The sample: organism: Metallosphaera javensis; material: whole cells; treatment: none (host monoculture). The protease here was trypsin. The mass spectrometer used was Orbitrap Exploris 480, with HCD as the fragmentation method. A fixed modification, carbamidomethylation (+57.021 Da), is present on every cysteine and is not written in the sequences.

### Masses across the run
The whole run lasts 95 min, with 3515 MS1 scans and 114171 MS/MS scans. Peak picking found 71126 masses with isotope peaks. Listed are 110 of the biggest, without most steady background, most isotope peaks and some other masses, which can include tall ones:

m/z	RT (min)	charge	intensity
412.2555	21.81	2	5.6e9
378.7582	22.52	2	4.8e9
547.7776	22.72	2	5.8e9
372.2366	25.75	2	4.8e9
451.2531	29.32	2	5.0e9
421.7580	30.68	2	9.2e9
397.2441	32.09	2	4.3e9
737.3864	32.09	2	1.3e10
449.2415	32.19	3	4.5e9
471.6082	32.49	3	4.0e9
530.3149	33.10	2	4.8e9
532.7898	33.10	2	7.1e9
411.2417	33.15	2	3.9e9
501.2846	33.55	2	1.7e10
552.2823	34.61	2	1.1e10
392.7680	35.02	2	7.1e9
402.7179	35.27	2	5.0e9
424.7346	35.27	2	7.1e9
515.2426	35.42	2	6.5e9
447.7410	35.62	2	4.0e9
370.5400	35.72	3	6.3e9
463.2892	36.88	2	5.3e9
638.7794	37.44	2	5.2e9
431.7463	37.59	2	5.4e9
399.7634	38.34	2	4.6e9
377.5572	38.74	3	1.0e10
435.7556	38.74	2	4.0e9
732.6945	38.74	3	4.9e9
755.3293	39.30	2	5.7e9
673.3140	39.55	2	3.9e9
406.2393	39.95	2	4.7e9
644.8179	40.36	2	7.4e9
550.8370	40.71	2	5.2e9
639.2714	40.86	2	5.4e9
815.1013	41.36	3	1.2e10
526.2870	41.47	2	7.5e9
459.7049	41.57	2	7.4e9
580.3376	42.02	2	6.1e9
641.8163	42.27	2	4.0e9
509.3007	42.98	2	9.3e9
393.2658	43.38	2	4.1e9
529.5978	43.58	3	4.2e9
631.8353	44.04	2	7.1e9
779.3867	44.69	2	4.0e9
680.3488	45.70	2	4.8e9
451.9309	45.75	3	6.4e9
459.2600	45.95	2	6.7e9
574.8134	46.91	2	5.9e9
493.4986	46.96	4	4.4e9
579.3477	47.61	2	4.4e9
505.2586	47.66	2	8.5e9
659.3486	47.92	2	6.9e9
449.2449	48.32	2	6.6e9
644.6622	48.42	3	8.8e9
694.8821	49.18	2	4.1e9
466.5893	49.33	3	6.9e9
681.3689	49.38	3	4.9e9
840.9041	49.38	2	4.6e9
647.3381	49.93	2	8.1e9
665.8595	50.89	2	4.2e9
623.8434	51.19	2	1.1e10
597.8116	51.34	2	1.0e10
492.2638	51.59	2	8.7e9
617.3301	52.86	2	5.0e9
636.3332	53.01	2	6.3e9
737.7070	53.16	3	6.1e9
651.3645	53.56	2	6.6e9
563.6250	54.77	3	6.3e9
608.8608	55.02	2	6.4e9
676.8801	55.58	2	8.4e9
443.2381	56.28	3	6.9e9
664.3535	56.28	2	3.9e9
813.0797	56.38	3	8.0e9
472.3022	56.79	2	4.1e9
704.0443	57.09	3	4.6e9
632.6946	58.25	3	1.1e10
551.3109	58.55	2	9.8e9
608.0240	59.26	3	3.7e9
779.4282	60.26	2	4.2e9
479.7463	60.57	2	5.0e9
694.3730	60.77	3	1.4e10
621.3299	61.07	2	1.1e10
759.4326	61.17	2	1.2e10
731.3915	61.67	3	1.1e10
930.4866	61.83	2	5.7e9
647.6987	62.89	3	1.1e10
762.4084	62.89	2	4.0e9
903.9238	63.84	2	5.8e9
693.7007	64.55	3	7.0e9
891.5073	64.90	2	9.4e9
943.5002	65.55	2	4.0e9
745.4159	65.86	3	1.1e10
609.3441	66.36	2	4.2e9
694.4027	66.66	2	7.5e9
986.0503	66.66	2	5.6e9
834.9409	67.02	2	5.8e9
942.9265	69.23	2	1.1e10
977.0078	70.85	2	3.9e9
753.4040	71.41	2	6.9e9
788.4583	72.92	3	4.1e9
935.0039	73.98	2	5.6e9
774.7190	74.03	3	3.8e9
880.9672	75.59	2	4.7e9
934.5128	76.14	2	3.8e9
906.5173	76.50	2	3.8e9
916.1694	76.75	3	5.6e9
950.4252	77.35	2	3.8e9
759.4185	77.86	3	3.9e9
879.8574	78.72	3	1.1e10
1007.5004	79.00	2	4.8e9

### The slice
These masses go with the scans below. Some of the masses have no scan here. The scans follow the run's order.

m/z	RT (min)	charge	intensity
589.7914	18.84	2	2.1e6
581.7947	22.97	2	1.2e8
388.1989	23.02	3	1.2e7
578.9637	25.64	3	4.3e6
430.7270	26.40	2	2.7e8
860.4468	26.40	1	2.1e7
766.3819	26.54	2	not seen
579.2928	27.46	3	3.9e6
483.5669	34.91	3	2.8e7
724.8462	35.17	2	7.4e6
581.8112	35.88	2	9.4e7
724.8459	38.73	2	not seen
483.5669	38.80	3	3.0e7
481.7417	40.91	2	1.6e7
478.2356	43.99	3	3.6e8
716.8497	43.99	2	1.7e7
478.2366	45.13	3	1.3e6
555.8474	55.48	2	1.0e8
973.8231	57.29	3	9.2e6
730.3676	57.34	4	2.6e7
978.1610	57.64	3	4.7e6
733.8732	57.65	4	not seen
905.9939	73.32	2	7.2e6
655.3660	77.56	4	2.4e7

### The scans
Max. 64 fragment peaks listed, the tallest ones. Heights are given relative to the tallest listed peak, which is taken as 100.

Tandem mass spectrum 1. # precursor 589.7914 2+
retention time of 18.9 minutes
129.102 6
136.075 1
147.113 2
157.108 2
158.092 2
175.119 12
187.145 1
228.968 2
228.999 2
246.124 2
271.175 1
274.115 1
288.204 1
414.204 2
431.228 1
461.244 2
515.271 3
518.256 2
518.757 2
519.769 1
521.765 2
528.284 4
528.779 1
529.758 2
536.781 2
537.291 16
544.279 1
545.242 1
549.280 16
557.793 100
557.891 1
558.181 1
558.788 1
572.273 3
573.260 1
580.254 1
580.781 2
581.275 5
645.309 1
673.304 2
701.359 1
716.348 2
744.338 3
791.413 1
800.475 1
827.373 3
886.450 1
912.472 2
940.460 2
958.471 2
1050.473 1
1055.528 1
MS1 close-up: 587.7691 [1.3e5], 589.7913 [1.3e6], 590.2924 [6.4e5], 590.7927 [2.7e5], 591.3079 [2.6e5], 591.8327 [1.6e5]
Labelled peaks:
y1 175.119
y2 288.204
b3 414.204
b4 545.242
b5 673.304
b6 744.338
y1-H2O 157.108
y1-NH3 158.092
y2-NH3 271.175
y8-CH4SO 958.471
b7-CH4SO 827.373
b8-CH4SO 940.460
a5 645.309
a6 716.348
parent-H2O^2 580.781
parent-NH3^2 581.275
Candidate peptides: {"RQEMQAM(+15.99)IR": "probable"}

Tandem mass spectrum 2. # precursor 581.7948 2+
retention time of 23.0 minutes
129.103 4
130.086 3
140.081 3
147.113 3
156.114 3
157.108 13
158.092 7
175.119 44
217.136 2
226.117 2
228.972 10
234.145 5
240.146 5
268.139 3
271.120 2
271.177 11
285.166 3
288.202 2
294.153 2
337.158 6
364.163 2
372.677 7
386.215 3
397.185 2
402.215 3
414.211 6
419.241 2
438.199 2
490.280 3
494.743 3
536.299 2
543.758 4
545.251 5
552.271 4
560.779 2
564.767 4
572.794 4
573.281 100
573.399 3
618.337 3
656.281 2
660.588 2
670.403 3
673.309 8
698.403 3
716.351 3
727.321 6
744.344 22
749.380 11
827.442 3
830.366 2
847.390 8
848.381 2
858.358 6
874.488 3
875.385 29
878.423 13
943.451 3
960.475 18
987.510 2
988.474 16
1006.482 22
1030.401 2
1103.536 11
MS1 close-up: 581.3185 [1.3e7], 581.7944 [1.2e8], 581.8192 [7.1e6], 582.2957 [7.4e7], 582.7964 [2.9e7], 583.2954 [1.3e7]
Compared with scan 1, this peptide measures about 15.99 Da lighter. Recurring here: scan 1's b3, b4, b5, b6, y1 and y2.
Labelled peaks:
y1 175.119
y2 288.202
y3 419.241
y4 490.280
y5 618.337
y6 749.380
y7 878.423
y8 1006.482
b2 285.166
b3 414.211
b4 545.251
b5 673.309
b5^2 337.158
b6 744.344
b6^2 372.677
b7 875.385
b7^2 438.199
b8 988.474
b8^2 494.743
y1-H2O 157.108
y1-NH3 158.092
y2-NH3 271.177
y3-NH3 402.215
b2-NH3 268.139
b3-NH3 397.185
b5-NH3 656.281
b6-NH3 727.321
b6-NH3^2 364.163
b7-NH3 858.358
a3 386.215
a6 716.351
a7 847.390
a8 960.475
parent-H2O^2 572.794
parent-NH3^2 573.281
Candidate peptides: {"RQEMQAMIR": "secure"}

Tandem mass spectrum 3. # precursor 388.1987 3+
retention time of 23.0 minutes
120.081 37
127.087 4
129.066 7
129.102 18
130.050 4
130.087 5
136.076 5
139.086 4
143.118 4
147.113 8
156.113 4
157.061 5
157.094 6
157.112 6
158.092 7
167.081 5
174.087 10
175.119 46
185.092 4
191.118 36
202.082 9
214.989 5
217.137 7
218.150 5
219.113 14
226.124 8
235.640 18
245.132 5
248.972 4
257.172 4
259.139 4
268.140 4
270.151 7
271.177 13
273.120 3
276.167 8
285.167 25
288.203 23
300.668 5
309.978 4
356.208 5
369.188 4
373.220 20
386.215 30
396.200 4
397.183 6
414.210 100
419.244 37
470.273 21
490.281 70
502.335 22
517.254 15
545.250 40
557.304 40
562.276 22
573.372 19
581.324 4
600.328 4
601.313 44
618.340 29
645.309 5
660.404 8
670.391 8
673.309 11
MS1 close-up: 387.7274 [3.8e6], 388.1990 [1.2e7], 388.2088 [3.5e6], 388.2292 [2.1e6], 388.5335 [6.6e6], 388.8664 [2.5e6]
Same neutral mass as scan 2, in a different charge state and at about the same time. Recurring here: that scan's b3, b4, b5, y1, y2, y3, y4 and y5.
Labelled peaks:
y1 175.119
y2 288.203
y3 419.244
y4 490.281
y5 618.340
b2 285.167
b3 414.210
b4 545.250
b5 673.309
y1-NH3 158.092
y2-NH3 271.177
y5-NH3 601.313
b2-NH3 268.140
b3-H2O 396.200
b3-NH3 397.183
a2 257.172
a3 386.215
a4 517.254
a5 645.309
int MI-CO 217.137
int MI 245.132
Candidate peptides: {"RQEMQAMIR": "secure"}

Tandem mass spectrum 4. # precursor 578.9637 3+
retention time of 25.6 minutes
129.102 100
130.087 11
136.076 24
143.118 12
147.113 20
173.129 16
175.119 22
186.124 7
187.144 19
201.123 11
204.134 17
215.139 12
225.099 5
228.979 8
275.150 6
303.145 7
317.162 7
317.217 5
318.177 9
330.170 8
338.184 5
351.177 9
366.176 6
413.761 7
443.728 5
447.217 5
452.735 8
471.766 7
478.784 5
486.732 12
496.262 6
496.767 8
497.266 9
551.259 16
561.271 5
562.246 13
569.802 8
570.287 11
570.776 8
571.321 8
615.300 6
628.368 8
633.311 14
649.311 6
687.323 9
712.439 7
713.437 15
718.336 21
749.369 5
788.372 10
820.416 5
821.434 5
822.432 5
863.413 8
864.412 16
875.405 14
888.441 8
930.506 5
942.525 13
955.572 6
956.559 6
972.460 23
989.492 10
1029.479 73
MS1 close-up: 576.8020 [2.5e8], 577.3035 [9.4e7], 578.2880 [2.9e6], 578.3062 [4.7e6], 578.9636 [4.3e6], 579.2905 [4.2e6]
Labelled peaks:
y1 147.113
y2 204.134
y3 318.177
y4 447.217
y5 562.246
y7 718.336
y9 888.441
y10 989.492
b6 633.311
b6^2 317.162
b9^2 452.735
y1-H2O 129.102
y1-NH3 130.087
y2-H2O 186.124
y10-NH3 972.460
y10-NH3^2 486.732
b6-H2O 615.300
b9-H2O^2 443.728
int SIH 338.184
Candidate peptides: {"ASIHSHITGLGVDENGK": "secure"}

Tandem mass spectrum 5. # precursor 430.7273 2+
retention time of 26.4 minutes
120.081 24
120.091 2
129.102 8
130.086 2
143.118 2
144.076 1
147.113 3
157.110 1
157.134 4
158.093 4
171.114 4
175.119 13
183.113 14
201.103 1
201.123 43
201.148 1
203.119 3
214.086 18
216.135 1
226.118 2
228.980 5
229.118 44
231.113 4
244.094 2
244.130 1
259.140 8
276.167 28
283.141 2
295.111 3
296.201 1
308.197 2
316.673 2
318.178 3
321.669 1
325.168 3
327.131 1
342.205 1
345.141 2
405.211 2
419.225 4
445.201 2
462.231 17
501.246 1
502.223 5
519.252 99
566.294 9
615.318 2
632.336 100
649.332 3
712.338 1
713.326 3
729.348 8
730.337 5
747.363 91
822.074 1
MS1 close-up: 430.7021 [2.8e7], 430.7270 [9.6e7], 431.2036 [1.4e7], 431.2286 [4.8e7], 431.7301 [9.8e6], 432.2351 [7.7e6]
Labelled peaks:
y1 175.119
y2 276.167
y3 405.211
y4 462.231
y5 519.252
y6 632.336
y6^2 316.673
y7 747.363
b2 229.118
b3 342.205
y1-H2O 157.110
y1-NH3 158.093
y2-NH3 259.140
y4-NH3 445.201
y5-H2O 501.246
y5-NH3 502.223
y7-H2O 729.348
y7-NH3 730.337
a2 201.123
int LG-CO 143.118
int LG 171.114
int GGE 244.094
int GGET 345.141
Candidate peptides: {"IDLGGETR": "secure"}
Likely co-fragmented peptide: FM(+15.99)FTGNK/2 at m/z 430.70, with y1 147.113, b2 295.111, y3 318.178, y4 419.225, y5 566.294, y6 713.326

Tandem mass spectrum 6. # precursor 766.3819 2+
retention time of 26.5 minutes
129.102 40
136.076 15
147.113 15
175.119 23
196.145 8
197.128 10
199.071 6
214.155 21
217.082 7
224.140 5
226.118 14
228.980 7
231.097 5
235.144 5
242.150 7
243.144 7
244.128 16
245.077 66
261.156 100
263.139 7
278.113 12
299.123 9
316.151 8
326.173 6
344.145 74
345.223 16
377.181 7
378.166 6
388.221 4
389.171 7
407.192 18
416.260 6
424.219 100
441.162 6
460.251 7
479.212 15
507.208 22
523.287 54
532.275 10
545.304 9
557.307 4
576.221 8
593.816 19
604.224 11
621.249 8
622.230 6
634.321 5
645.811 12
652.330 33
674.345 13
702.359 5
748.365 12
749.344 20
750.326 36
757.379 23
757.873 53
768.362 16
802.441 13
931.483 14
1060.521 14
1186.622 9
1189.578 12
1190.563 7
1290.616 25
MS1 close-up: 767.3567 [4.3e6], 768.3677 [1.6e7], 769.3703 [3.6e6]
Labelled peaks:
y1 175.119
y3 416.260
y4 545.304
y5 674.345
y6 802.441
y7 931.483
y8 1060.521
y9 1189.578
y10 1290.616
y10^2 645.811
y11^2 702.359
b2 242.150
b2-H2O 224.140
b3-NH3 326.173
a2 214.155
parent-H2O^2 757.379
parent-NH3^2 757.873
Candidate peptides: {"QLTEEEKEELQR": "secure"}

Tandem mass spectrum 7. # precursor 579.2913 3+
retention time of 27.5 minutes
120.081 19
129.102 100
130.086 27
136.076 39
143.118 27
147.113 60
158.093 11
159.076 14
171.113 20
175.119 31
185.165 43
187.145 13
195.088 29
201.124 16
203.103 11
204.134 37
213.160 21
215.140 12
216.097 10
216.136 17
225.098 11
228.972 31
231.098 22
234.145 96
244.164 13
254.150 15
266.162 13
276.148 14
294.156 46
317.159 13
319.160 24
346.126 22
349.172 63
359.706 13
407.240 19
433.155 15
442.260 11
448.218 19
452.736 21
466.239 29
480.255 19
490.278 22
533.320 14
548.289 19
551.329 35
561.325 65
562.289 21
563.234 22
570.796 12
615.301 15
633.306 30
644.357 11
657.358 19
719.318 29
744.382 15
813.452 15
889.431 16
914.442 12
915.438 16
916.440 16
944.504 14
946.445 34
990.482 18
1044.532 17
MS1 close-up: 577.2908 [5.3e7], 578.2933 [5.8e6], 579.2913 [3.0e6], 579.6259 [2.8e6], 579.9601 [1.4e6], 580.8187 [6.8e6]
Relative to scan 4, this peptide measures about 0.98 Da heavier. The peaks in common include that scan's b6, b6^2, b9^2, y1 and y2. Shifted by that mass: scan 4's y3 to 319.160, y5 to 563.234, y7 to 719.318, y9 to 889.431, y10 to 990.482.
Labelled peaks:
y1 147.113
y2 204.134
y3 319.160
y5 563.234
y7 719.318
y9 889.431
y10 990.482
b2 159.076
b6 633.306
b6^2 317.159
b9^2 452.736
y1-H2O 129.102
y1-NH3 130.086
b3-H2O 254.150
b6-H2O 615.301
a3 244.164
Candidate peptides: {"ASIHSHITGLGVDEN(+0.98)GK": "secure"}

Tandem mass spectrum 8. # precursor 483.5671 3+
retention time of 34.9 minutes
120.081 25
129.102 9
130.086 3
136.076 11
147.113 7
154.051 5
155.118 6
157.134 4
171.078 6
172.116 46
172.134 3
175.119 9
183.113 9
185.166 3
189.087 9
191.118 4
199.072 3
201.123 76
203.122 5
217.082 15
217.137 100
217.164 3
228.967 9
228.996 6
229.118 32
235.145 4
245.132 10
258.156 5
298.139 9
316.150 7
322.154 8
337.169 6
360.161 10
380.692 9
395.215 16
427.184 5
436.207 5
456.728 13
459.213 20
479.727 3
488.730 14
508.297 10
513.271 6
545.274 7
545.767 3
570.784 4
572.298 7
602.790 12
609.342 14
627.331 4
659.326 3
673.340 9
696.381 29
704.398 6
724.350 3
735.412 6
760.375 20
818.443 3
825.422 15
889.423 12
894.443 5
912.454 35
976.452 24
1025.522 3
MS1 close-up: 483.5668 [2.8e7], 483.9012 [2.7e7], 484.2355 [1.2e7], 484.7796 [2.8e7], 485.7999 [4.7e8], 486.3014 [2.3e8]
Labelled peaks:
y1 175.119
y2 322.154
y3 459.213
y4 572.298
y5 673.340
y6 760.375
y6^2 380.692
y7 889.423
y8 976.452
y8^2 488.730
y9^2 545.274
y10^2 602.790
y11^2 659.326
b2 245.132
b3 360.161
y2-CH4SO 258.156
y3-CH4SO 395.215
y4-CH4SO 508.297
y5-CH4SO 609.342
y6-CH4SO 696.381
y7-CH4SO 825.422
y7-H2O^2 436.207
y8-CH4SO 912.454
y8-CH4SO^2 456.728
y8-H2O^2 479.727
y9-CH4SO^2 513.271
y10-CH4SO^2 570.784
y11-CH4SO^2 627.331
a2 217.137
int DLS-H2O 298.139
int DLS 316.150
Candidate peptides: {"MLDLSESTIHM(+15.99)R": "secure"}

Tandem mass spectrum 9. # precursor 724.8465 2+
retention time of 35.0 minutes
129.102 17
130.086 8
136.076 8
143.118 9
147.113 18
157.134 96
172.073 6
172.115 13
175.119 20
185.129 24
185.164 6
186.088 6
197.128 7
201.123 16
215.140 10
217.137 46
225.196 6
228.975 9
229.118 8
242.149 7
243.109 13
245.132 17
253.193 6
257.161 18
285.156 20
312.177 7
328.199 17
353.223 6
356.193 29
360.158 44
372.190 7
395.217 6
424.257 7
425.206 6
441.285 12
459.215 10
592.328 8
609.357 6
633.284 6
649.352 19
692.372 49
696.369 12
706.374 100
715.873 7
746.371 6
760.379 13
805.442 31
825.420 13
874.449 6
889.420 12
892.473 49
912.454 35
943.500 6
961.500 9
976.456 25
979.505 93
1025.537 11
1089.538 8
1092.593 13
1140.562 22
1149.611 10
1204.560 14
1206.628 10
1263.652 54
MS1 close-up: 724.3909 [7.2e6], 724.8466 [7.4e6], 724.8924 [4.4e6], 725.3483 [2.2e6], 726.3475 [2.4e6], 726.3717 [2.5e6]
Same neutral mass as scan 8, at another charge and at about the same time. The peaks in common include that scan's b2, b3, y1, y3, y6, y7 and y8.
Labelled peaks:
y1 175.119
y3 459.215
y6 760.379
y7 889.420
y8 976.456
y9 1089.538
y10 1204.560
b2 245.132
b3 360.158
y3-CH4SO 395.217
y7-CH4SO 825.420
y8-CH4SO 912.454
y9-CH4SO 1025.537
y10-CH4SO 1140.562
a2 217.137
Candidate peptides: {"MLDLSESTIHM(+15.99)R": "secure"}
Likely co-fragmented peptide: AIGGGLSSVGGGSSTIK/2 at m/z 724.39, with y1 147.113, b2 185.129, b3 242.149, b5 356.193, y6 592.328, y7 649.352, y8 706.374, y9 805.442, y10 892.473, y11 979.505, y12 1092.593, y13 1149.611, y14 1206.628, y15 1263.652

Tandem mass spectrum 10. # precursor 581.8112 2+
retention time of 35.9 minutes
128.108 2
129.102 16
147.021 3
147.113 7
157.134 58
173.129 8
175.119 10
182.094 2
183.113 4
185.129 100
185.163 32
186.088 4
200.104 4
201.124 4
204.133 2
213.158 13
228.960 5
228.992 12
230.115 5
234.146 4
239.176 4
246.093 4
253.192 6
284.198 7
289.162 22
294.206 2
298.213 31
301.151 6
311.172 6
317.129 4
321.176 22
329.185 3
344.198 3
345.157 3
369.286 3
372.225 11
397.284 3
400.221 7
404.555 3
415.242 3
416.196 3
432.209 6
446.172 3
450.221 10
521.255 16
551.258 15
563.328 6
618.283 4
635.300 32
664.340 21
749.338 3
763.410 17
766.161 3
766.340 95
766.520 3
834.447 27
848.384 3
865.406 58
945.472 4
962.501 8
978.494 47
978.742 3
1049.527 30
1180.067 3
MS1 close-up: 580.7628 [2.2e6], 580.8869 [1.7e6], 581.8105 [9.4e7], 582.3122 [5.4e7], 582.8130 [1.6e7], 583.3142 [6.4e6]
Labelled peaks:
y1 147.113
y2 234.146
y3 321.176
y4 450.221
y5 521.255
y6 635.300
y7 766.340
y8 865.406
y9 978.494
y10 1049.527
b2 185.129
b3 298.213
b4 397.284
y1-H2O 129.102
y4-H2O 432.209
y6-NH3 618.283
y8-NH3 848.384
a2 157.134
a4 369.286
int LV-CO 185.163
int NA 186.088
int LV 213.158
int MN 246.093
int ALV 284.198
int MNA 317.129
int LVM 344.198
int VMN 345.157
int VMNA 416.196
int MNAE 446.172
Candidate peptides: {"IALVMNAESSK": "secure"}

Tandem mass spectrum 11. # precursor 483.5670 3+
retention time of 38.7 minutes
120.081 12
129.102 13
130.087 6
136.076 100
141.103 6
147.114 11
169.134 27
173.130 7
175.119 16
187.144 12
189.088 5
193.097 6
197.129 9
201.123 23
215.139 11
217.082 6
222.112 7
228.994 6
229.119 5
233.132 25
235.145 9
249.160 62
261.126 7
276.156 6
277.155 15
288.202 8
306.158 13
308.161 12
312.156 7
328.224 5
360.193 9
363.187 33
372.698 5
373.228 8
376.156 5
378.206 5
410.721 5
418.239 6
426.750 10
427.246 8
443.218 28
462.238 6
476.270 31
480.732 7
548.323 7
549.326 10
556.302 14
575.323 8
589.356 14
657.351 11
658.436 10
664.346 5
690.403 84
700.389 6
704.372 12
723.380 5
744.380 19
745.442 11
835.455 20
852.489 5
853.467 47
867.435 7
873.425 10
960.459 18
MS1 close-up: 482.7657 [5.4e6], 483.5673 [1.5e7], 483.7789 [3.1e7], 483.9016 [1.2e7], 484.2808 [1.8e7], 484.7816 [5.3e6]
Labelled peaks:
y1 175.119
y2 306.158
y3 443.218
y3^2 222.112
y4 556.302
y5 657.351
y6 744.380
y6^2 372.698
y7 873.425
y8 960.459
y8^2 480.732
b2 261.126
b3 376.156
b2-CH4SO 197.129
b3-CH4SO 312.156
a2 233.132
parent-CH4SO^3 462.238
Candidate peptides: {"M(+15.99)LDLSESTIHMR": "secure"}
Likely co-fragmented peptide: IYTILSEK/2 at m/z 483.78, with y1 147.114, y2 276.156, b2 277.155, y3 363.187, y4 476.270, y5 589.356, y6 690.403, y7 853.467

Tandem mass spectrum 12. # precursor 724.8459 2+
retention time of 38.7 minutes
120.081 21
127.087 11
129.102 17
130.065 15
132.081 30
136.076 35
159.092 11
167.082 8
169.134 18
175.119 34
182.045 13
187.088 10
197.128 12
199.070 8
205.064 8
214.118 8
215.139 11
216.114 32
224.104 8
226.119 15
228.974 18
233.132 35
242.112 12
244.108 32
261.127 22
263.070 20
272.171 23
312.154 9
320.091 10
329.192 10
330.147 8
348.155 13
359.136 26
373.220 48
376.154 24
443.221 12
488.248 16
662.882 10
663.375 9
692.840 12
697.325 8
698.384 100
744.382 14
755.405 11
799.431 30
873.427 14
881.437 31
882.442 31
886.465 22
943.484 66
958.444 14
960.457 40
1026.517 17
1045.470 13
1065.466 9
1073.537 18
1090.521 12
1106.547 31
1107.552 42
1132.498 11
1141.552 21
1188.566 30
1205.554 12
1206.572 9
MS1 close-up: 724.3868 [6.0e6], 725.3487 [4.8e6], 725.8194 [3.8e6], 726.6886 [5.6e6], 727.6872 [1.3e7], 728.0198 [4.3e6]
The same neutral mass as scan 11, at another charge and at about the same time. Shared peaks include that scan's b2, b3, y1, y3, y6, y7 and y8.
Labelled peaks:
y1 175.119
y3 443.221
y6 744.382
y7 873.427
y8 960.457
y9 1073.537
y10 1188.566
b2 261.127
b3 376.154
b2-CH4SO 197.128
b3-CH4SO 312.154
a2 233.132
a3 348.155
Candidate peptides: {"M(+15.99)LDLSESTIHMR": "secure"}
Likely co-fragmented peptide: GWDM(+15.99)GSTPIDTPR/2 at m/z 724.83, with b2 244.108, y2 272.171, b3 359.136, y3 373.220, y4 488.248, y6 698.384, y7 799.431, y8 886.465, y9 943.484, y10 1090.521, y11 1205.554

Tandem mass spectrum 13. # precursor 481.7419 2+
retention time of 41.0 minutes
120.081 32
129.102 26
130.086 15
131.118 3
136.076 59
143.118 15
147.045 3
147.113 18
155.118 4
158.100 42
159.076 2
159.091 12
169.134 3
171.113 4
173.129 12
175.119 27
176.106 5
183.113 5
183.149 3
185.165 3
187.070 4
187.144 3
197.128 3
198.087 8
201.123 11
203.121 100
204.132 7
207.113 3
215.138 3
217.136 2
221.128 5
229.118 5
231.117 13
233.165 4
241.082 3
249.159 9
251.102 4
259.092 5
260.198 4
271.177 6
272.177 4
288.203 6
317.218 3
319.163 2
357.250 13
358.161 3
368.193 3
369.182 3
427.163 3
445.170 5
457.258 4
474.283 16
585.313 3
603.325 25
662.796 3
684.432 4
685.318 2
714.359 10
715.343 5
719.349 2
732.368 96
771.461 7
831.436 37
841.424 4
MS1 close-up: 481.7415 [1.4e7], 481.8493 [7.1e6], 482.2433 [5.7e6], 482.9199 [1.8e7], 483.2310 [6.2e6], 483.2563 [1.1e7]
Labelled peaks:
y1 175.119
y2 288.203
y3 474.283
y4 603.325
y5 732.368
y6 831.436
b2 231.117
y2-NH3 271.177
y3-NH3 457.258
y4-H2O 585.313
y5-H2O 714.359
y5-NH3 715.343
a2 203.121
int VE-CO 201.123
int VE 229.118
int EE-H2O 241.082
int EE 259.092
int VEE 358.161
int EEW-H2O 427.163
int EEW 445.170
imm. W 159.091
Candidate peptides: {"MVEEWIR": "secure"}

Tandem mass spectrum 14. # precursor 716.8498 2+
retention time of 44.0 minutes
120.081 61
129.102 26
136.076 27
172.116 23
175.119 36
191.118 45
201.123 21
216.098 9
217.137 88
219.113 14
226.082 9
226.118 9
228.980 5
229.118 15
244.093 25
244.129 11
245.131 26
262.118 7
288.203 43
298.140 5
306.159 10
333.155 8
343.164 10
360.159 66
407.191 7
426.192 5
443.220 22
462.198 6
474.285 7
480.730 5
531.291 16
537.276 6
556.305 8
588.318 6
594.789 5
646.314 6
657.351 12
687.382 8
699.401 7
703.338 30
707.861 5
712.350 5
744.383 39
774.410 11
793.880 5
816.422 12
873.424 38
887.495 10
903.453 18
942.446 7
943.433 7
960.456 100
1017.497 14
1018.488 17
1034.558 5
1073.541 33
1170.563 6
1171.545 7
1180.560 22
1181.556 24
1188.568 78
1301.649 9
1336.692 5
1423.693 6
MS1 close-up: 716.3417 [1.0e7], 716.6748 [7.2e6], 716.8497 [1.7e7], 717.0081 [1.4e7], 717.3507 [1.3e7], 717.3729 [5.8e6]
Relative to scan 12, this peptide measures about 15.99 Da lighter. Shared peaks include scan 12's y1, y3, y6, y7, y8, y9 and y10. Shifted by that mass: scan 12's b2 to 245.131, b3 to 360.159.
Labelled peaks:
y1 175.119
y2 306.159
y3 443.220
y4 556.305
y5 657.351
y6 744.383
y7 873.424
y8 960.456
y8^2 480.730
y9 1073.541
y9^2 537.276
y10 1188.568
y10^2 594.789
y11 1301.649
b2 245.131
b3 360.159
y3-NH3 426.192
y8-H2O 942.446
y8-NH3 943.433
y10-H2O 1170.563
y10-NH3 1171.545
a2 217.137
int LS 201.123
int LD 229.118
Candidate peptides: {"MLDLSESTIHMR": "secure"}

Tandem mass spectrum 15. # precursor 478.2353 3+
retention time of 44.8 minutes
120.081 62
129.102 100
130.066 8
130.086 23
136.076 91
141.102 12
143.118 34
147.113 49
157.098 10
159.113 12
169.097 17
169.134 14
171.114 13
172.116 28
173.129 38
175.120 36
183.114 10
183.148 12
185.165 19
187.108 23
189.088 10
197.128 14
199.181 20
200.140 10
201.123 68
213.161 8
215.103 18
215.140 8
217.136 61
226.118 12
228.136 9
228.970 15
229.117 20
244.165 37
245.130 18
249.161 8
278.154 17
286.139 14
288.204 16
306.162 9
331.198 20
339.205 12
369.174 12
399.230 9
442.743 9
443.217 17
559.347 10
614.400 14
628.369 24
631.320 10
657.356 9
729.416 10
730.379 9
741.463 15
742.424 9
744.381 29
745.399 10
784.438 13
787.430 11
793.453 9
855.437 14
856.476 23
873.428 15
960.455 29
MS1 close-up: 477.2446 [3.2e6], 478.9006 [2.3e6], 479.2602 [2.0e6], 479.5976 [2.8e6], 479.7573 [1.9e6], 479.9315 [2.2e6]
The same neutral mass as scan 14, in a different charge state. The peaks in common include scan 14's b2, y1, y2, y3, y5, y6, y7 and y8.
Labelled peaks:
y1 175.120
y2 306.162
y3 443.217
y5 657.356
y6 744.381
y7 873.428
y8 960.455
b2 245.130
a2 217.136
Candidate peptides: {"MLDLSESTIHMR": "secure"}

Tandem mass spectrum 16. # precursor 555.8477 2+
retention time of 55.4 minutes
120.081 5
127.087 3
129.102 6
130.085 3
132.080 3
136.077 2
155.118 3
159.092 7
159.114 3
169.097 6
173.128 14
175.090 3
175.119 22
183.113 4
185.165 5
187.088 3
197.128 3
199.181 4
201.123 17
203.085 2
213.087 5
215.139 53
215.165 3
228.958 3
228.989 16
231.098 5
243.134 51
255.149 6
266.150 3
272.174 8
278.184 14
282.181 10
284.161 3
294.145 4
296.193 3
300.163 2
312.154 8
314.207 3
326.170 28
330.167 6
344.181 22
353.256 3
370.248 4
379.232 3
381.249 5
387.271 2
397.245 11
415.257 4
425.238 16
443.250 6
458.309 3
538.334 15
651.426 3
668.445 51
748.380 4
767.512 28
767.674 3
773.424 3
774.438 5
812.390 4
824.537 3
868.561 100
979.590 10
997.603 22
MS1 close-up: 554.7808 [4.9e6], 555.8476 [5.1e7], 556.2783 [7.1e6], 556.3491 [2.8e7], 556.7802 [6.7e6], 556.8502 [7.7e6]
Labelled peaks: -
Candidate peptides: unidentified

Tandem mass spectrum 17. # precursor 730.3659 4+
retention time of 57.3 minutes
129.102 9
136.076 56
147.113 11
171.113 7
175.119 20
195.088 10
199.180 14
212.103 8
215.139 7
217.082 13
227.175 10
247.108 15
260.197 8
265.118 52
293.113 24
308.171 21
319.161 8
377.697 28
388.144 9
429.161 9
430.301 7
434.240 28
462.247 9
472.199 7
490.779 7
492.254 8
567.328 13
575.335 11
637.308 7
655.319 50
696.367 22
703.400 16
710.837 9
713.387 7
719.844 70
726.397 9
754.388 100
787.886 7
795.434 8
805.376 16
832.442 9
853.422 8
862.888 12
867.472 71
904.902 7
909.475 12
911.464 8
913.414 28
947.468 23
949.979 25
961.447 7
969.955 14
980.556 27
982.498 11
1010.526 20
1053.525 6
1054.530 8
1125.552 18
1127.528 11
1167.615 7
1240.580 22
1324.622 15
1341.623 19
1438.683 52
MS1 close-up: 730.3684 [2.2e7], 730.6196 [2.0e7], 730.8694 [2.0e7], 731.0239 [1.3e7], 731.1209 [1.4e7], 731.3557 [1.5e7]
Labelled peaks:
y1 175.119
y4 567.328
y5 696.367
y6 795.434
y7 909.475
y8 1010.526
y9 1125.552
y10 1240.580
y11 1341.623
y12 1438.683
y12^2 719.844
y14^2 805.376
y15^2 862.888
y16^2 913.414
y17^2 969.955
b2 195.088
b3 308.171
b5 492.254
b6 655.319
b7 754.388
b7^2 377.697
b8 867.472
b8^2 434.240
b9 980.556
b9^2 490.779
y12-H2O^2 710.837
y16-NH3^2 904.902
y17-NH3^2 961.447
b6-H2O 637.308
b6-H2O^2 319.161
a7 726.397
int GI 171.113
int IL-CO 199.180
int NP 212.103
int LT 215.139
int TD 217.082
int IL 227.175
int TY-H2O 247.108
int TY 265.118
int TDGN 388.144
int PTDD 429.161
imm. Y 136.076
Candidate peptides: {"HGIPSYVILLTDGNPTDDTNVETYKR": "secure"}

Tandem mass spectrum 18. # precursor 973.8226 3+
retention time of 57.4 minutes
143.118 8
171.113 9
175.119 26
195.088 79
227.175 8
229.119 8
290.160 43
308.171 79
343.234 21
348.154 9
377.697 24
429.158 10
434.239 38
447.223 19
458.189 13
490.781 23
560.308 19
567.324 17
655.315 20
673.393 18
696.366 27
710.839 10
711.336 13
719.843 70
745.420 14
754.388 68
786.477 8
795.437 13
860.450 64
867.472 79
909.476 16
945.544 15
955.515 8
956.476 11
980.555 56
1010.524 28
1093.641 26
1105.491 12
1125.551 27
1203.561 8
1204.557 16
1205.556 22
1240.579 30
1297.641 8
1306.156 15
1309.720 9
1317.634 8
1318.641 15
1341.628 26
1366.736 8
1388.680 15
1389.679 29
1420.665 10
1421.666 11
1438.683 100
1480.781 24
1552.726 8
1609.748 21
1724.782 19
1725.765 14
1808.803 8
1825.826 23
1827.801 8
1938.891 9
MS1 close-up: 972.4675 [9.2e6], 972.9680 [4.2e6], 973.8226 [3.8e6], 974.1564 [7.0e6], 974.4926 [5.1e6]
Labelled peaks:
y1 175.119
y4 567.324
y5 696.366
y6 795.437
y7 909.476
y8 1010.524
y9 1125.551
y10 1240.579
y11 1341.628
y12 1438.683
y12^2 719.843
y13 1552.726
y14 1609.748
y15 1724.782
y16 1825.826
y17 1938.891
y23^2 1306.156
b2 195.088
b3 308.171
b6 655.315
b7 754.388
b7^2 377.697
b8 867.472
b8^2 434.239
b9 980.555
b9^2 490.781
b10 1093.641
b12 1309.720
b13 1366.736
b14 1480.781
y12-H2O 1420.665
y12-NH3 1421.666
y12-H2O^2 710.839
y12-NH3^2 711.336
y16-NH3 1808.803
y23-NH3^2 1297.641
b3-H2O 290.160
int GI-CO 143.118
int GI 171.113
int IL 227.175
int VE 229.119
int PSY 348.154
int PTDD 429.158
int PSYV 447.223
int PSYVI 560.308
int PSYVIL 673.393
Candidate peptides: {"HGIPSYVILLTDGNPTDDTNVETYKR via the M+1 peak": "secure"}

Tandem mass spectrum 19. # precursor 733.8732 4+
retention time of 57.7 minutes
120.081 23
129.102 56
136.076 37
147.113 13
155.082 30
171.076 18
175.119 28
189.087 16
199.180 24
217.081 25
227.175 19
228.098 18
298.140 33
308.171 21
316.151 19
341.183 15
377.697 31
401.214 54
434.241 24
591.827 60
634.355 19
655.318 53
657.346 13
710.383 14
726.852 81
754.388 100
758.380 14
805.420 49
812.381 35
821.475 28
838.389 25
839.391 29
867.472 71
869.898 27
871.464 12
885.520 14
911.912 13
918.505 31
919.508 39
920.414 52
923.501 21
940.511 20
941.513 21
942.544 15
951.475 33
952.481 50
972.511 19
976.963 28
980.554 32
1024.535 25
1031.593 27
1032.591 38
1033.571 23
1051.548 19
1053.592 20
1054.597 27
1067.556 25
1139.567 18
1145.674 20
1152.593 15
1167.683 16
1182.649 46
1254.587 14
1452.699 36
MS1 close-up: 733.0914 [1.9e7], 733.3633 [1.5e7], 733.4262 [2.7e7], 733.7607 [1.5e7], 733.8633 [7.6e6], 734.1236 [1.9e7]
Relative to scan 17, the neutral mass is about 14.03 Da heavier. The peaks in common include scan 17's b3, b6, b7, b7^2, b8, b8^2, b9 and y1. Moved by the same mass: scan 17's y5 to 710.383, y7 to 923.501, y8 to 1024.535, y9 to 1139.567, y10 to 1254.587.
Labelled peaks:
y1 175.119
y5 710.383
y7 923.501
y8 1024.535
y9 1139.567
y10 1254.587
y12 1452.699
y12^2 726.852
y14^2 812.381
y15^2 869.898
y16^2 920.414
y17^2 976.963
b3 308.171
b6 655.318
b7 754.388
b7^2 377.697
b8 867.472
b8^2 434.241
b9 980.554
y16-NH3^2 911.912
int TD-CO 189.087
int IL-CO 199.180
int TD 217.081
int IL 227.175
imm. Y 136.076
Candidate peptides: {"HGIPSYVILLTDGNPTDDTNVETYK(+14.02)R": "favoured", "HGIPSYVILLTDGNPTDDTNVE(+14.02)TYKR": "outside chance"}

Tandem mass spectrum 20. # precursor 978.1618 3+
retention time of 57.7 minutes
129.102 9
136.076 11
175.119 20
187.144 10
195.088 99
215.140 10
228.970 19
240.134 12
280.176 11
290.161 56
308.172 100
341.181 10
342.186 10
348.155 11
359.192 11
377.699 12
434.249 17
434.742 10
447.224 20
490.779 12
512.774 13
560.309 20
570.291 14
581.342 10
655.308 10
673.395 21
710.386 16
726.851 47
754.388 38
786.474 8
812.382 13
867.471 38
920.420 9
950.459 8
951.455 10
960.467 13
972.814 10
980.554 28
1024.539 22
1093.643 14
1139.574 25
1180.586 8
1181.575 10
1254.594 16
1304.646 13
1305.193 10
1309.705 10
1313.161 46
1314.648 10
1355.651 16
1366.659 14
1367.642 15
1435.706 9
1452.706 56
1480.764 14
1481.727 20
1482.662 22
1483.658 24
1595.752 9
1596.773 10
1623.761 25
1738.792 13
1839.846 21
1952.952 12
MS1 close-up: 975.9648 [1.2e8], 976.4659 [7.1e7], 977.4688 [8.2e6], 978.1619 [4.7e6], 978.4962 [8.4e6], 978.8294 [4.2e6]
Compared with scan 17, this peptide measures about 14.03 Da heavier. Shared peaks include that scan's b3, b6, b7, b7^2, b8, b9, b9^2 and y1. Shifted by that mass: that scan's y5 to 710.386, y8 to 1024.539, y9 to 1139.574, y10 to 1254.594, y11 to 1355.651.
Labelled peaks:
y1 175.119
y4 581.342
y5 710.386
y8 1024.539
y8^2 512.774
y9 1139.574
y9^2 570.291
y10 1254.594
y11 1355.651
y12 1452.706
y12^2 726.851
y14 1623.761
y14^2 812.382
y15 1738.792
y16 1839.846
y16^2 920.420
y17 1952.952
y23^2 1313.161
b2 195.088
b3 308.172
b6 655.308
b7 754.388
b7^2 377.699
b8 867.471
b9 980.554
b9^2 490.779
b10 1093.643
b12 1309.705
b14 1480.764
y23-NH3^2 1304.646
b3-H2O 290.161
a3 280.176
int LT-CO 187.144
int LT 215.140
int PSY 348.155
int PSYV 447.224
int PSYVI 560.309
int PSYVIL 673.395
imm. Y 136.076
Candidate peptides: {"HGIPSYVILLTDGNPTDDTNVETYK(+14.02)R": "probable"}

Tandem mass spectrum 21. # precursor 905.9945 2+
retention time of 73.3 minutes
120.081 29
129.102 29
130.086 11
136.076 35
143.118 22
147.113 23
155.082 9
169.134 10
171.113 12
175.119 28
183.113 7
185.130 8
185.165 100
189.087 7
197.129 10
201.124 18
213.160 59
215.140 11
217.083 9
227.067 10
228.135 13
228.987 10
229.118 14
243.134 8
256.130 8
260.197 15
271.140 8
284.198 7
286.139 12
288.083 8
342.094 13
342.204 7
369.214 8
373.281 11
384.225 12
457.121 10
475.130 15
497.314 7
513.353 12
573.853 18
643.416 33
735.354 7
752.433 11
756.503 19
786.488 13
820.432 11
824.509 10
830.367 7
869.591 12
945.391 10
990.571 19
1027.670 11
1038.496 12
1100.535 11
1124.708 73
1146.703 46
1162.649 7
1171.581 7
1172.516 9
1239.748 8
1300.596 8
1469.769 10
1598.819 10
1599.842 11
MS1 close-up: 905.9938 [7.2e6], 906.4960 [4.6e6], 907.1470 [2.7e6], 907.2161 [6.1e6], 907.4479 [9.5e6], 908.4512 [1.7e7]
Labelled peaks:
y1 147.113
y2 260.197
y3 373.281
y6 643.416
y7 756.503
y8 869.591
y10 1027.670
y11 1124.708
y12 1239.748
y14 1469.769
y15 1598.819
b2 213.160
b3 342.204
y1-H2O 129.102
y1-NH3 130.086
a2 185.165
int PGT 256.130
int GNV 271.140
int LIG 284.198
int PGTL 369.214
int IGNV 384.225
int EDDD 475.130
Candidate peptides: {"LVEDDDPGTLIGNVILK": "secure"}

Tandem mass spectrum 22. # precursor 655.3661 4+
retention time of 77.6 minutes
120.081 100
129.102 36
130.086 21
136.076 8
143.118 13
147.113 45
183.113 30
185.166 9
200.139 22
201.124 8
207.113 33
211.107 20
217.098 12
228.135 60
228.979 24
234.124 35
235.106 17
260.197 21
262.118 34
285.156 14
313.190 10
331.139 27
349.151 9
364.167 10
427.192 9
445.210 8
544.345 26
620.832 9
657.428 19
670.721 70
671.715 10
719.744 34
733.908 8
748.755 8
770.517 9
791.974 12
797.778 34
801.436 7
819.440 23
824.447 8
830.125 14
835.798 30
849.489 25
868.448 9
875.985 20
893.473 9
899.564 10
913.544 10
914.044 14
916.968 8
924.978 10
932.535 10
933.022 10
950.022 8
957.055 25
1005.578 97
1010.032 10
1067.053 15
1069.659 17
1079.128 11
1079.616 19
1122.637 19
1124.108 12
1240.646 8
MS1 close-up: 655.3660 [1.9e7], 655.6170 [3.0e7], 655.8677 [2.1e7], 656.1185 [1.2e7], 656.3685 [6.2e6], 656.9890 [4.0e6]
Labelled peaks:
y1 147.113
y2 260.197
y5 544.345
y6 657.428
y7 770.517
y8 899.564
y10 1069.659
y15^2 849.489
y16^2 913.544
y17^2 957.055
y18^2 1005.578
y18^3 670.721
y19^2 1079.128
y19^3 719.744
y20^2 1122.637
y20^3 748.755
y21^3 797.778
y22^3 835.798
b2 228.135
b16^2 924.978
y1-H2O 129.102
y1-NH3 130.086
b2-NH3 211.107
b4-NH3 445.210
a2 200.139
int FS-CO 207.113
int FS-H2O 217.098
int NF-CO 234.124
int FS 235.106
int NF 262.118
int LGN 285.156
int PSK 313.190
int NFS-H2O 331.139
int NFS 349.151
imm. F 120.081
y16^2 13C 914.044
Candidate peptides: {"INFSFPSKEEIEKGIEILGNLIK": "secure"}

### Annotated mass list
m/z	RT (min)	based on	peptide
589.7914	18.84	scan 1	RQEMQAM(+15.99)IR
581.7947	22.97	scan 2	RQEMQAMIR
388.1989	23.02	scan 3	RQEMQAMIR
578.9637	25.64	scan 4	ASIHSHITGLGVDENGK
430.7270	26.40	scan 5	IDLGGETR
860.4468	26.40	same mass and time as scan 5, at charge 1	IDLGGETR
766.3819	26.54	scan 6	QLTEEEKEELQR
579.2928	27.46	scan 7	ASIHSHITGLGVDEN(+0.98)GK
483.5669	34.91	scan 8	MLDLSESTIHM(+15.99)R
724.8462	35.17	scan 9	MLDLSESTIHM(+15.99)R
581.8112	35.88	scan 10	IALVMNAESSK
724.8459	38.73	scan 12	M(+15.99)LDLSESTIHMR
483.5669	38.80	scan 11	M(+15.99)LDLSESTIHMR
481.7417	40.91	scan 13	MVEEWIR
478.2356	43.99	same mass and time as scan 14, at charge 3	MLDLSESTIHMR
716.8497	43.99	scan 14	MLDLSESTIHMR
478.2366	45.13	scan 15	MLDLSESTIHMR
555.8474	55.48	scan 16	unlabelled
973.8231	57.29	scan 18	HGIPSYVILLTDGNPTDDTNVETYKR via the M+1 peak
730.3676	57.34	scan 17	HGIPSYVILLTDGNPTDDTNVETYKR
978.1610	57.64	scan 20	HGIPSYVILLTDGNPTDDTNVETYK(+14.02)R
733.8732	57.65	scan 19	HGIPSYVILLTDGNPTDDTNVETYK(+14.02)R (site uncertain)
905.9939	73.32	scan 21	LVEDDDPGTLIGNVILK
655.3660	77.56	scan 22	INFSFPSKEEIEKGIEILGNLIK